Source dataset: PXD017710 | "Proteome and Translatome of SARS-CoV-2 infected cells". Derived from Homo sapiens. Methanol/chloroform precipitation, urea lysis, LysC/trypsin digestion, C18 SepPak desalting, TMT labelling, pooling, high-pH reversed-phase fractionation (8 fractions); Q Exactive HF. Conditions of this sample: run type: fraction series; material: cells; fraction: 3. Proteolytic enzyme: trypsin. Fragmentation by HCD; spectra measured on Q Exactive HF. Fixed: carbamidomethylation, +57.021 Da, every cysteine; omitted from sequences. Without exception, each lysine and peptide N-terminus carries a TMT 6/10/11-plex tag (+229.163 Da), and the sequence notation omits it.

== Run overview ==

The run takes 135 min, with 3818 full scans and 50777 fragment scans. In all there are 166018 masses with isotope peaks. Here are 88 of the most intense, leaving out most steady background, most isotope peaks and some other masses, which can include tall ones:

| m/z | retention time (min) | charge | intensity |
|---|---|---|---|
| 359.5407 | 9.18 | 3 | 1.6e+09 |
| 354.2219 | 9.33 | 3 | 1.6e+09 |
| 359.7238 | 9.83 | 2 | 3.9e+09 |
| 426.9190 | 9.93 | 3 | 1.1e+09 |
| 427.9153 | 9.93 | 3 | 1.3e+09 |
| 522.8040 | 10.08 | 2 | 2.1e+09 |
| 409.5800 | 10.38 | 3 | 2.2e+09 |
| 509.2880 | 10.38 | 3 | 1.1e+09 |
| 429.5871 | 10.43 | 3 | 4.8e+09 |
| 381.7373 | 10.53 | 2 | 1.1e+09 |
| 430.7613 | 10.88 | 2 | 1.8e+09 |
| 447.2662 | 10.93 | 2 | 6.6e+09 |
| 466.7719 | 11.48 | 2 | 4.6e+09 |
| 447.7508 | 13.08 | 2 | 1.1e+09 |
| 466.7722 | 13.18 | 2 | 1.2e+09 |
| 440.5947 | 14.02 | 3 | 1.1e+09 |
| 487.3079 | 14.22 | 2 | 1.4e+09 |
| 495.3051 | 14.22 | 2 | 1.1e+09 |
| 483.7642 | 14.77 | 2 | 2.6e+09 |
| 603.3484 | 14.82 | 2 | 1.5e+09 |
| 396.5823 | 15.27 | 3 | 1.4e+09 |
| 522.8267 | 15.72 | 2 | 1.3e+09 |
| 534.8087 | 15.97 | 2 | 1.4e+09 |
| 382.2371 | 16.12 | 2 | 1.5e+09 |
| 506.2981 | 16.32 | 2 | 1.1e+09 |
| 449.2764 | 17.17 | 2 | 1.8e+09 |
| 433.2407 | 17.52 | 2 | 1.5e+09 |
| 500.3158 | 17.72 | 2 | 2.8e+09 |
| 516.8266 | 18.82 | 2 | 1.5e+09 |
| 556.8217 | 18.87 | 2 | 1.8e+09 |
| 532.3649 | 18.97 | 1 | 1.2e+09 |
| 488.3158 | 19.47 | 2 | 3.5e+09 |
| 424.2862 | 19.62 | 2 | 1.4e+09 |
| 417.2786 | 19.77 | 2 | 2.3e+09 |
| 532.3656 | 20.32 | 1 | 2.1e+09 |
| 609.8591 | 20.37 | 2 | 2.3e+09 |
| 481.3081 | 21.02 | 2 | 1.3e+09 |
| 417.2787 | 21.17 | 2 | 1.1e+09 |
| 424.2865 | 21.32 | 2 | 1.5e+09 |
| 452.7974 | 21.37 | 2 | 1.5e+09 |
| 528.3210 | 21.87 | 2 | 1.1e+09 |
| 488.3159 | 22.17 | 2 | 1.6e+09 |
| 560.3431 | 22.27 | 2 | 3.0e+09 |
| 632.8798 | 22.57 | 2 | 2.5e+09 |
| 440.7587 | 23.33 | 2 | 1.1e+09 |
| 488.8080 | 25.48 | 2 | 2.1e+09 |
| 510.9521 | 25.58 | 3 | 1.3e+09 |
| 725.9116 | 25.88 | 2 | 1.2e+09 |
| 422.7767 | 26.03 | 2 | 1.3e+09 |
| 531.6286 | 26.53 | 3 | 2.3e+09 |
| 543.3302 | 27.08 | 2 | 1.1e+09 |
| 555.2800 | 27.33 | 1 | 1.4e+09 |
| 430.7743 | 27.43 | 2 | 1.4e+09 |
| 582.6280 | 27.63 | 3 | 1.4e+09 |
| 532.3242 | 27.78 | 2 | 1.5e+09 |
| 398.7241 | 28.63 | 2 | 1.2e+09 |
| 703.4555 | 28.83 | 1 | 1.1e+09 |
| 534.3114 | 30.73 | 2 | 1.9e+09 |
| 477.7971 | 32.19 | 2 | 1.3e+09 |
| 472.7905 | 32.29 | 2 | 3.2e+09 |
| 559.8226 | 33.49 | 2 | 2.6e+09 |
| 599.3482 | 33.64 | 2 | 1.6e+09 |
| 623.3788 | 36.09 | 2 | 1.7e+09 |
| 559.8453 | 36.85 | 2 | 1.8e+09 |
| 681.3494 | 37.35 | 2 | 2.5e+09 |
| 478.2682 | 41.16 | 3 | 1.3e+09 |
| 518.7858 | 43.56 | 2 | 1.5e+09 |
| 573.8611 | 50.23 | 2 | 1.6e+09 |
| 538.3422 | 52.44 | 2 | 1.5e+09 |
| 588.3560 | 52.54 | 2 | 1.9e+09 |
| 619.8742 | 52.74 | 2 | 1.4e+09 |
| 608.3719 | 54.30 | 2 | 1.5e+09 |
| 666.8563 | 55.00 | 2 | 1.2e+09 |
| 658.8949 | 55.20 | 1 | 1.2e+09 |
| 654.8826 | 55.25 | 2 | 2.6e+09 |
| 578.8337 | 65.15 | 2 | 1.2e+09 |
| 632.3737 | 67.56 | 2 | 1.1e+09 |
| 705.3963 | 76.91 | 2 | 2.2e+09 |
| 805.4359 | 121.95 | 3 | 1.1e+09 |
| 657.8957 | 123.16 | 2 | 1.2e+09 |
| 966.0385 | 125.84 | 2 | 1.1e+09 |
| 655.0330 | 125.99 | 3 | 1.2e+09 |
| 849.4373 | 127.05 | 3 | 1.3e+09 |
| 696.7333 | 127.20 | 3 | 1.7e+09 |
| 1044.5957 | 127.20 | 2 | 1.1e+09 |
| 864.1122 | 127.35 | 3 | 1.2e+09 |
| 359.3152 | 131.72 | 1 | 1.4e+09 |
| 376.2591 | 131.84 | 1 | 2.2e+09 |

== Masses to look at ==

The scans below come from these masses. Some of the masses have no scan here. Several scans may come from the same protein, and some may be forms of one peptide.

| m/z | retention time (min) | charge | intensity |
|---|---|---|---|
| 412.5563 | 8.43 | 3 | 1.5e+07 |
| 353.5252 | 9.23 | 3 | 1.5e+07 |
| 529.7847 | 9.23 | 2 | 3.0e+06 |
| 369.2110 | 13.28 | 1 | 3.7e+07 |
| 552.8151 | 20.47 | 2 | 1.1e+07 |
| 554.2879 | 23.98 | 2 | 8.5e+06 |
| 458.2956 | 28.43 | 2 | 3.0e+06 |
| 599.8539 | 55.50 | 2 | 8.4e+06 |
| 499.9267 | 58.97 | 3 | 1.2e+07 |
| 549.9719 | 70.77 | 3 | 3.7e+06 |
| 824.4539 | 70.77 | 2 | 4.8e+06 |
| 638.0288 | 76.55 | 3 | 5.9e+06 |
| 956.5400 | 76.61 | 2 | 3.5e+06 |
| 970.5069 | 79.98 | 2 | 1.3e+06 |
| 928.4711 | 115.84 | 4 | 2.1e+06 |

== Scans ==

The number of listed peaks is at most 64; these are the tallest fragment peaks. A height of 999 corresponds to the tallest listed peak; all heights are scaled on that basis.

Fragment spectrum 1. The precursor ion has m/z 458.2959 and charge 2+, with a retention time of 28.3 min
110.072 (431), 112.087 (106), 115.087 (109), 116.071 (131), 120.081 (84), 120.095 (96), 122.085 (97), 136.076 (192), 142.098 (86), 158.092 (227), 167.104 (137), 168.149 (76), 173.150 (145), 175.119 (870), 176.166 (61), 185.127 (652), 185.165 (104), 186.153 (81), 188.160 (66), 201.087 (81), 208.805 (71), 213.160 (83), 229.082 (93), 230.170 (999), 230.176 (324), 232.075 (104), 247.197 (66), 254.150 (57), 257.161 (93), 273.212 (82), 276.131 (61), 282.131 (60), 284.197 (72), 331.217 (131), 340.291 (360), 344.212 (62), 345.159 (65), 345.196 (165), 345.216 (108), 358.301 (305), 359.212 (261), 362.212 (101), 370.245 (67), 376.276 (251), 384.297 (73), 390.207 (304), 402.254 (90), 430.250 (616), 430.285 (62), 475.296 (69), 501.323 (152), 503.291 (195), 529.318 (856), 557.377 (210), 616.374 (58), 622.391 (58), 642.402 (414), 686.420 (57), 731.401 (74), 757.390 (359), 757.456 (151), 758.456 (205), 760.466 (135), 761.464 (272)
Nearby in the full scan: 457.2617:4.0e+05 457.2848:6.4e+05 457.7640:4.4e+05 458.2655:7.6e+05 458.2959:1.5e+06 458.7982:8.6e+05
Suggested sequence: unknown

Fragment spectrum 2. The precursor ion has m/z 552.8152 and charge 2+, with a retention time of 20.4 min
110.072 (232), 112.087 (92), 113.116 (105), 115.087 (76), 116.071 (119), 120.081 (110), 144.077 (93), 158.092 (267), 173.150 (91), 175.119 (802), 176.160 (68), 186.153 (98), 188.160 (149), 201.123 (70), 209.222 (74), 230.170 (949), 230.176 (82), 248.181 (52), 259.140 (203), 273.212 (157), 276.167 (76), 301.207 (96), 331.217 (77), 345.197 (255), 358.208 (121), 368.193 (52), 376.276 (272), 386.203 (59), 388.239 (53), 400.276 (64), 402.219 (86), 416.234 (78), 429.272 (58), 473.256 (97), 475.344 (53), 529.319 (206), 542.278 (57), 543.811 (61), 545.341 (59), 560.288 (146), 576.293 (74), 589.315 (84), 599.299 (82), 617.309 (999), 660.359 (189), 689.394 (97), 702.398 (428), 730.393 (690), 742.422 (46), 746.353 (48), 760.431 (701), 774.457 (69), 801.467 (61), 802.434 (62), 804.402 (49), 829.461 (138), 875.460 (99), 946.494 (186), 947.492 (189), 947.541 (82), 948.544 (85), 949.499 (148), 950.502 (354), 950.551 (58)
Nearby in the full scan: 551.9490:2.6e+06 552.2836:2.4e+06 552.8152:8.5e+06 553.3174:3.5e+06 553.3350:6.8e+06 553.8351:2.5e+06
Suggested sequence: DAGSGLVTR (almost certain, 99%)
Assignments: R-NH3 immonium (112.087); y1-NH3 (158.092); y1 (175.119); VT internal (201.123); intact tag (230.170); y2-NH3 (259.140); y2 (276.167); b1 (345.197); y3-NH3 (358.208); a2 (388.239); b2 (416.234); b3 (473.256); b4-H2O (542.278); p-H2O 2+ (543.811); y5 (545.341); b4 (560.288); a5 (589.315); b5-H2O (599.299); b5 (617.309); y7 (689.394); a6 (702.398); b6 (730.393); y8-H2O (742.422); y8 (760.431); a7 (801.467); b7 (829.461)
Probably mixed in: AVEMAAQR (2+, m/z 552.81): b2 (400.276); b3 (529.319); y5 (576.293); b4 (660.359); b6 (802.434); y7 (804.402)

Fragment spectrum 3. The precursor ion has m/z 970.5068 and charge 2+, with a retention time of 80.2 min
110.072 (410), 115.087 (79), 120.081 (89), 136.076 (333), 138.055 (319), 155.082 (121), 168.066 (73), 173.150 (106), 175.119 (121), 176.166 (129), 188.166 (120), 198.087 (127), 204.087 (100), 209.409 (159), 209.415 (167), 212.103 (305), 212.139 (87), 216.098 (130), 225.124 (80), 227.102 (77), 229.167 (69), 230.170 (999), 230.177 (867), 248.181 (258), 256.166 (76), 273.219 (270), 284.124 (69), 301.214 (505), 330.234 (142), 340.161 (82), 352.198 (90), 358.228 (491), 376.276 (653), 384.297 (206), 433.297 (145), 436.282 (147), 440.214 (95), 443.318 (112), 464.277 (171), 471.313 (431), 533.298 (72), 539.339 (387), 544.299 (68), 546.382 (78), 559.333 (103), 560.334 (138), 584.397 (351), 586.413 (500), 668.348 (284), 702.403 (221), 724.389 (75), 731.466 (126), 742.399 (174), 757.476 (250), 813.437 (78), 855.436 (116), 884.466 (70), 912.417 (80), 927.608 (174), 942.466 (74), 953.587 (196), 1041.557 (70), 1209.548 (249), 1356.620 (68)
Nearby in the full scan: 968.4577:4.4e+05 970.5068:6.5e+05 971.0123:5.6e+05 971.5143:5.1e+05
Suggested sequence: QLLFPAEEDNGAGPPR (highly likely, 90%)
Assignments: F immonium (120.081); y1 (175.119); intact tag (230.170); a1 (330.234); y3-NH3 (352.198); b1 (358.228); a2 (443.318); b2 (471.313); b3 (584.397); y7 (668.348); b4 (731.466); y9 (912.417); y12 (1209.548); y13 (1356.620)

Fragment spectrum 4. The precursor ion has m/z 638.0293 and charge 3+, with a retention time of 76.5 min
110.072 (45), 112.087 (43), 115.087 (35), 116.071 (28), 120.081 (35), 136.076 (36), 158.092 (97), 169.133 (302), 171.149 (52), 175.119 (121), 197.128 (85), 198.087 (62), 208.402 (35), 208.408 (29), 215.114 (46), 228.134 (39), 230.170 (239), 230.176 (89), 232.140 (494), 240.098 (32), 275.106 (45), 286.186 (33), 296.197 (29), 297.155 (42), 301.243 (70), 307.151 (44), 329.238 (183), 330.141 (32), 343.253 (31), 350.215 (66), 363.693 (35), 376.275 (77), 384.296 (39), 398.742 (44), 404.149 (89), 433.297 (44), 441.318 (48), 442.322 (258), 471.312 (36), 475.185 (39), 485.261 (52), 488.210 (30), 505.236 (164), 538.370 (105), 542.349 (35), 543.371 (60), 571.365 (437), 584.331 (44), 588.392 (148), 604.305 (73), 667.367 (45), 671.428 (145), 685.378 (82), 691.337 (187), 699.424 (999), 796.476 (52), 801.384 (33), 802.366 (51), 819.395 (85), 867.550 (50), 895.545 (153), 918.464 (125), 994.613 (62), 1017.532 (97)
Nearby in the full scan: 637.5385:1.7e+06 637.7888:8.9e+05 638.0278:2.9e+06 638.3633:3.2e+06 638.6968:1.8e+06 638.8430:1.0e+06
Suggested sequence: VLEQPVVVQSVGTDGR (almost certain, 99%)
Assignments: R-NH3 immonium (112.087); y1-NH3 (158.092); PV-CO internal (169.133); y1 (175.119); PV internal (197.128); y2-NH3 (215.114); VQ internal (228.134); intact tag (230.170); y2 (232.140); PVV internal (296.197); a1 (301.243); b1 (329.238); y3-NH3 (330.141); b2 (442.322); y5-NH3 (488.210); y5 (505.236); a3 (543.371); b3 (571.365); y6 (604.305); a4 (671.428); y7 (691.337); b4 (699.424); b5 (796.476); y8-H2O (801.384); y8-NH3 (802.366); y8 (819.395); a6 (867.550); b6 (895.545); y9 (918.464); b7 (994.613); y10 (1017.532)

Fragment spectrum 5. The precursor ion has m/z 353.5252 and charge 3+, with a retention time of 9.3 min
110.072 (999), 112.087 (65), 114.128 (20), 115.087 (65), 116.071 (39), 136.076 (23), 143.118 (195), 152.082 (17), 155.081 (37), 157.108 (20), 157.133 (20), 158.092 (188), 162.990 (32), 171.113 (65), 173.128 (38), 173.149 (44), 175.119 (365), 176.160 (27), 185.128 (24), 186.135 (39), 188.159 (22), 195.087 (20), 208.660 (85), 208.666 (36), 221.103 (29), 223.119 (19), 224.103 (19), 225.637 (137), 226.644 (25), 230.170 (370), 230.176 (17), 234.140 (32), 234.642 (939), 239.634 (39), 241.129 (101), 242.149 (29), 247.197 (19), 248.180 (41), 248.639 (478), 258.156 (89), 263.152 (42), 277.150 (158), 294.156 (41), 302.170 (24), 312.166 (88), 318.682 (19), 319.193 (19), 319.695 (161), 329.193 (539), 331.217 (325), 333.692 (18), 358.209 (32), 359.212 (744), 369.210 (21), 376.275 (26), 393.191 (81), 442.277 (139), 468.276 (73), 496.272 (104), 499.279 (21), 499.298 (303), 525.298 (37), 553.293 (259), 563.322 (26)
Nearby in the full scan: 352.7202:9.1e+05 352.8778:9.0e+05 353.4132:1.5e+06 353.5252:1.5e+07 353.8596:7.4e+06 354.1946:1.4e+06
Suggested sequence: EHGIAM[+15.9949]R (almost certain, 99%)
Assignments: H immonium (110.072); R-NH3 immonium (112.087); GI-CO internal (143.118); y1-H2O (157.108); IA-CO internal (157.133); y1-NH3 (158.092); GI internal (171.113); y1 (175.119); IA internal (185.128); HG internal (195.087); intact tag (230.170); b2-H2O 2+ (239.634); GIA internal (242.149); b2 2+ (248.639); y2-CH4SO (258.156); b3 2+ (277.150); y3-CH4SO (329.193); a1 (331.217); b4 2+ (333.692); b1 (359.212); b5 2+ (369.210); y3 (393.191); y4-CH4SO (442.277); a2 (468.276); b2 (496.272); y5-CH4SO (499.298); a3 (525.298); b3 (553.293)

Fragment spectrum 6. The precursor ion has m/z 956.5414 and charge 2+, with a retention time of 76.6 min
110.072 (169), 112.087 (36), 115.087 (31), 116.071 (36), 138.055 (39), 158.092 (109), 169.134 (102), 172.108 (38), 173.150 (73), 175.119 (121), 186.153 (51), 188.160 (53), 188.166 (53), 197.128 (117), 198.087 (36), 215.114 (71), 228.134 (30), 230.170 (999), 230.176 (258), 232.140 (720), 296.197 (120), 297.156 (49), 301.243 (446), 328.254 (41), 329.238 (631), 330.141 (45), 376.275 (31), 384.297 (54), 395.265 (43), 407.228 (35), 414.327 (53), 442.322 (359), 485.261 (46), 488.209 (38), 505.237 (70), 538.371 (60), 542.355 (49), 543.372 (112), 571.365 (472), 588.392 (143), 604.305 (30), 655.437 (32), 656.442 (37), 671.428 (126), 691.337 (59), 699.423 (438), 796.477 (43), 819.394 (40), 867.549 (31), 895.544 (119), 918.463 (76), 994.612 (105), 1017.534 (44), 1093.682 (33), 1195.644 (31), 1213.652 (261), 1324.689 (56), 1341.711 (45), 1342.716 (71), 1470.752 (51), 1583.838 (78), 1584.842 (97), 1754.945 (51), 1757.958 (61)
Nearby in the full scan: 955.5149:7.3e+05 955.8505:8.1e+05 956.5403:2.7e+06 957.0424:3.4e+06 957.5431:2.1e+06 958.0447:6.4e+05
The same neutral mass as scan 4, at another charge and at about the same time. The peaks in common include scan 4's y1, y2, y5, y6, y7, y8, y9 and y10.
Suggested sequence: VLEQPVVVQSVGTDGR (almost certain, 99%)
Assignments: R-NH3 immonium (112.087); y1-NH3 (158.092); PV-CO internal (169.134); y1 (175.119); PV internal (197.128); y2-NH3 (215.114); VQ internal (228.134); intact tag (230.170); y2 (232.140); PVV internal (296.197); a1 (301.243); b1 (329.238); y3-NH3 (330.141); PVVV internal (395.265); a2 (414.327); b2 (442.322); y5-NH3 (488.209); y5 (505.237); a3 (543.372); b3 (571.365); y6 (604.305); a4 (671.428); y7 (691.337); b4 (699.423); b5 (796.477); y8 (819.394); a6 (867.549); b6 (895.544); y9 (918.463); b7 (994.612); y10 (1017.534); b8 (1093.682); y12-H2O (1195.644); y12 (1213.652); y13-NH3 (1324.689); y13 (1341.711); y13 iso1 (1342.716); y14 (1470.752); y15 (1583.838); y15 iso1 (1584.842)

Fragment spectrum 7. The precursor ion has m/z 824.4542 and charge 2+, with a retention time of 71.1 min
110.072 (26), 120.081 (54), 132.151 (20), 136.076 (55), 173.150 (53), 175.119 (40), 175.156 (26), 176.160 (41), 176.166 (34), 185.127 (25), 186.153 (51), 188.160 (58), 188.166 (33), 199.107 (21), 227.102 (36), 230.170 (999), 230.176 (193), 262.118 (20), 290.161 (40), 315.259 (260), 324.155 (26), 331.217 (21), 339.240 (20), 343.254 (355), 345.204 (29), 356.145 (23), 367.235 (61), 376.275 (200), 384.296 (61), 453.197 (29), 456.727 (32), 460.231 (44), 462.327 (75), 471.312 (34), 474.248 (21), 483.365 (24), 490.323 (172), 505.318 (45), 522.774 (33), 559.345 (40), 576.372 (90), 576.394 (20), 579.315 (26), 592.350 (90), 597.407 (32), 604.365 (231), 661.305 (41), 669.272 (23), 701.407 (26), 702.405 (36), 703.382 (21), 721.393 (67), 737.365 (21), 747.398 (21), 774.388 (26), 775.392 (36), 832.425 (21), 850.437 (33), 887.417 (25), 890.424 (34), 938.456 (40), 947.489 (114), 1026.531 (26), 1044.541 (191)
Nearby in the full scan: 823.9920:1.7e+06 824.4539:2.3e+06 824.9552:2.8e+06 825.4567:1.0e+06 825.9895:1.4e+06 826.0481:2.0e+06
Suggested sequence: LFNPPEESEK (almost certain, 99%)
Assignments: F immonium (120.081); PE-CO internal (199.107); PE internal (227.102); intact tag (230.170); FN internal (262.118); a1 (315.259); PPE internal (324.155); b1 (343.254); PEE internal (356.145); y1 (376.275); PPEE internal (453.197); a2 (462.327); y6 2+ (474.248); b2 (490.323); y2 (505.318); y7 2+ (522.774); a3 (576.372); y3 (592.350); b3 (604.365); PPEESE internal (669.272); y4-H2O (703.382); y4 (721.393); y5-H2O (832.425); y5 (850.437); y6 (947.489); y7-H2O (1026.531); y7 (1044.541)

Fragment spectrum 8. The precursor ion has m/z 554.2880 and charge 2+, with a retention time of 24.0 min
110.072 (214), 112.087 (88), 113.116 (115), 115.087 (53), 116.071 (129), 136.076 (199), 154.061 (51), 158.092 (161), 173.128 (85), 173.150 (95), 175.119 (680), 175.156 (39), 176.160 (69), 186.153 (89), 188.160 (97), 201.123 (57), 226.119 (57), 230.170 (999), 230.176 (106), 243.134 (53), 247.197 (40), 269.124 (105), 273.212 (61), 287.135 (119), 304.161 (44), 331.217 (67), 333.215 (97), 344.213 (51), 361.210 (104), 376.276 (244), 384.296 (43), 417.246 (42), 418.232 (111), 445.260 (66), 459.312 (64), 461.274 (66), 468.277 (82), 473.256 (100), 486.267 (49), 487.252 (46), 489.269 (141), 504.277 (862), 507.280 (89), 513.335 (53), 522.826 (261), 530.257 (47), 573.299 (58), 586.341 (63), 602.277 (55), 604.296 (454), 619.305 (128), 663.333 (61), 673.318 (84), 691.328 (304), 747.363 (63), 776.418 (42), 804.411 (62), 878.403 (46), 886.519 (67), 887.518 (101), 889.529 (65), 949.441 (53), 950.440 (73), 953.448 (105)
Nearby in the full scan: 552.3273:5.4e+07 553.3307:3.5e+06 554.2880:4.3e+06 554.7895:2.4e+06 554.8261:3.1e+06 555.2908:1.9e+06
Suggested sequence: GMEGSLER (more likely than not, 70%); alternatively MDQISER (less likely, 25%)
Assignments, taking the likeliest candidate: R-NH3 immonium (112.087); y1-NH3 (158.092); y1 (175.119); intact tag (230.170); y2-NH3 (287.135); y2 (304.161); y3 (417.246); b2 (418.232); y4-H2O (486.267); y4-NH3 (487.252); y4 (504.277); b4 (604.296); a5 (663.333); b5-H2O (673.318); b5 (691.328); a6 (776.418); b6 (804.411)

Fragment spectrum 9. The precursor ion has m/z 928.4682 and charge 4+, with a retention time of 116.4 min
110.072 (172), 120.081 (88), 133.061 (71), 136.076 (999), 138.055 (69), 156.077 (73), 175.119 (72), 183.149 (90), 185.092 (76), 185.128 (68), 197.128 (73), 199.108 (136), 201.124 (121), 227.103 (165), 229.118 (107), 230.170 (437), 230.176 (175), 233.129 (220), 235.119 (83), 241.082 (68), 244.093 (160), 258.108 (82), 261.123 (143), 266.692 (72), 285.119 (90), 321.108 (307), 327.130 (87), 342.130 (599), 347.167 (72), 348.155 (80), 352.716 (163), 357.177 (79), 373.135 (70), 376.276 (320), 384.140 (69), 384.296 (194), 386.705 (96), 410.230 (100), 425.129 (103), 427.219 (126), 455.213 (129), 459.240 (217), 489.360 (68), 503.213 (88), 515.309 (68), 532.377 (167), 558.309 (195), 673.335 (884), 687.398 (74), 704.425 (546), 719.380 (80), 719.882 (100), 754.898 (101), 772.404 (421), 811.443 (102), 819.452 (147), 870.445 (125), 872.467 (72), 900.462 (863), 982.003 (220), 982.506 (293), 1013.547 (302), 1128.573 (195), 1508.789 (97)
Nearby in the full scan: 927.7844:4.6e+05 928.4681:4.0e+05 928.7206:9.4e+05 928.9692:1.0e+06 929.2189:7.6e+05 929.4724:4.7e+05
Suggested sequence: NDVDVQIDQESYLPEDIAGGVEIYN[+0.9840]GDRK (almost certain, 99%)
Assignments: Y immonium (136.076); IA internal (185.128); PE-CO internal (199.108); ID-CO internal (201.124); PE internal (227.103); ID internal (229.118); intact tag (230.170); DQ internal (244.093); QE internal (258.108); y2 2+ (266.692); PED internal (342.130); y4 2+ (352.716); QID internal (357.177); DQE internal (373.135); y1 (376.276); y5 2+ (410.230); LPED internal (455.213); b2 (459.240); y2 (532.377); b3 (558.309); b4 (673.335); y4-NH3 (687.398); y4 (704.425); y11 2+ (719.380); y11 2+ iso1 (719.882); y12 2+ (754.898); b5 (772.404); y13 2+ (811.443); y5 (819.452); a6 (872.467); b6 (900.462); y16 2+ (982.003); y6 (982.506); b7 (1013.547); b8 (1128.573); y12 (1508.789)

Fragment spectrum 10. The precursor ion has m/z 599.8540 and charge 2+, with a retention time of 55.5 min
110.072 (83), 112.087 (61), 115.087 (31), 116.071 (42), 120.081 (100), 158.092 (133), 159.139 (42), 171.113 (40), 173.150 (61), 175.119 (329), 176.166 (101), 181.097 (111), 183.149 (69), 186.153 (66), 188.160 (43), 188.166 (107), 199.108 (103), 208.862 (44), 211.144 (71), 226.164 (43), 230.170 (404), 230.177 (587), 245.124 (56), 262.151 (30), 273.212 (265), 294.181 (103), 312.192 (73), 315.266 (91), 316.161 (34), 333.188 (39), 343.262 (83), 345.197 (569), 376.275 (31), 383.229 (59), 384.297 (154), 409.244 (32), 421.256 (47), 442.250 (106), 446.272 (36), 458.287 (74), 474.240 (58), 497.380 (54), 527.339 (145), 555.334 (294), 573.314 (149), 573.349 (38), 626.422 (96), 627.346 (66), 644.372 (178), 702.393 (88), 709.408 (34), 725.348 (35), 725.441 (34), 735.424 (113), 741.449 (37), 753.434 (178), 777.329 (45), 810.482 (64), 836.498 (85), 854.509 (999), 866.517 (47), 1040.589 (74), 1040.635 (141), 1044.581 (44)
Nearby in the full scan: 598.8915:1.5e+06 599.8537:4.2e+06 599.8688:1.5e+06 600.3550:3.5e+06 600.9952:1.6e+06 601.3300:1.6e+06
Suggested sequence: DPLPTIASR (almost certain, 99%)
Assignments: R-NH3 immonium (112.087); y1-NH3 (158.092); PT-CO internal (171.113); y1 (175.119); PT-H2O internal (181.097); PL-CO internal (183.149); PT internal (199.108); PL internal (211.144); intact tag (230.170); y2-NH3 (245.124); y2 (262.151); LPT-H2O internal (294.181); LPT internal (312.192); y3-NH3 (316.161); y3 (333.188); b1 (345.197); PTIA internal (383.229); PLPT internal (409.244); b2 (442.250); y4 (446.272); a3 (527.339); b3 (555.334); y6-NH3 (627.346); y6 (644.372); a5 (725.441); b5-H2O (735.424); b5 (753.434); y8-H2O (836.498); y8 (854.509); b6 (866.517)

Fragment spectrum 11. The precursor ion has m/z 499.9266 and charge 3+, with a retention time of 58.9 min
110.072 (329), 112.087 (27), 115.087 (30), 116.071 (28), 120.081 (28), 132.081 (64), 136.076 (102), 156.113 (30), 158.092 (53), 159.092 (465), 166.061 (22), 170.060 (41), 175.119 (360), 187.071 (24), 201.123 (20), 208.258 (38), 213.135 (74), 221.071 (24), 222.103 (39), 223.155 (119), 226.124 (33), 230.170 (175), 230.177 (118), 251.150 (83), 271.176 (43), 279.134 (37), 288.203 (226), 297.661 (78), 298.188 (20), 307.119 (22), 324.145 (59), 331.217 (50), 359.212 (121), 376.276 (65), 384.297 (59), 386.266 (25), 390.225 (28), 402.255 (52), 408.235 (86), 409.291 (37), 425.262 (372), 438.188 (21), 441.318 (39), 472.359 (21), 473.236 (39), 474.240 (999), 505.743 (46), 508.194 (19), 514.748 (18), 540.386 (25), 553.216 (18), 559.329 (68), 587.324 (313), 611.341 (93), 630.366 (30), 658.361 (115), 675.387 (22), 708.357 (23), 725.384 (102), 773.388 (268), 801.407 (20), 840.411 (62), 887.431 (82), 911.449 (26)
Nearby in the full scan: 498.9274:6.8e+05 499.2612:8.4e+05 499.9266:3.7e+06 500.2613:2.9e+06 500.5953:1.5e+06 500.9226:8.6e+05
Suggested sequence: EDLADNWHIR (almost certain, 99%)
Assignments: H immonium (110.072); R-NH3 immonium (112.087); y1-NH3 (158.092); W immonium (159.092); y1 (175.119); AD internal (187.071); y3 2+ (213.135); HI-CO internal (223.155); intact tag (230.170); HI internal (251.150); y2-NH3 (271.176); y2 (288.203); y4-NH3 2+ (297.661); WH internal (324.145); a1 (331.217); b1 (359.212); y3-NH3 (408.235); y3 (425.262); NWH internal (438.188); b2 (474.240); DNWH internal (553.216); a3 (559.329); b3 (587.324); y4 (611.341); a4 (630.366); b4 (658.361); y5-NH3 (708.357); y5 (725.384); b5 (773.388); y6 (840.411); b6 (887.431); y7 (911.449)

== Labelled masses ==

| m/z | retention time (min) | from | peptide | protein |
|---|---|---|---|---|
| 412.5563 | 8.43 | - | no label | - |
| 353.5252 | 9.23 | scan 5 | EHGIAM[+15.9949]R | CMC2 |
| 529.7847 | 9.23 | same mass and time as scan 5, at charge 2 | EHGIAM[+15.9949]R | CMC2 |
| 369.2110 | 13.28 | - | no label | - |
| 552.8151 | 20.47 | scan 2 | DAGSGLVTR | ALG1 |
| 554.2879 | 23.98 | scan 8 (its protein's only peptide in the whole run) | GMEGSLER (uncertain) | ZNF438, if the peptide is right (rests on one peptide) |
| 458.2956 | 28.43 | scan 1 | no label | - |
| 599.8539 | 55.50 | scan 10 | DPLPTIASR | MRPL37 |
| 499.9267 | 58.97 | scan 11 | EDLADNWHIR | ALG1 |
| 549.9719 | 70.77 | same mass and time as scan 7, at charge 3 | LFNPPEESEK | CMC2 |
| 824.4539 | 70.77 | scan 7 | LFNPPEESEK | CMC2 |
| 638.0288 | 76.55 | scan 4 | VLEQPVVVQSVGTDGR | MRPL37 |
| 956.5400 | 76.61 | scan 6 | VLEQPVVVQSVGTDGR | MRPL37 |
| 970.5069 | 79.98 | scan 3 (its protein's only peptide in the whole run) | QLLFPAEEDNGAGPPR | ARHGEF1 (rests on one peptide) |
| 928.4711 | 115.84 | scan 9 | NDVDVQIDQESYLPEDIAGGVEIYN[+0.9840]GDRK | ATP6V1E1 |

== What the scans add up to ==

- Scans 2 and 11: 2 peptides of Chitobiosyldiphosphodolichol beta-mannosyltransferase (ALG1, Q9BT22). These scans cover residues 201-210 and 264-272 of its 464 residues.
- Scans 4, 6 and 10: 2 peptides of Large ribosomal subunit protein mL37 (MRPL37, Q9BZE1). These scans cover residues 234-242 and 335-350 of its 423 residues.
- Scans 5 and 7: 2 peptides of COX assembly mitochondrial protein 2 homolog (CMC2, Q9NRP2). These scans cover residues 61-67 and 70-79 of its 79 residues.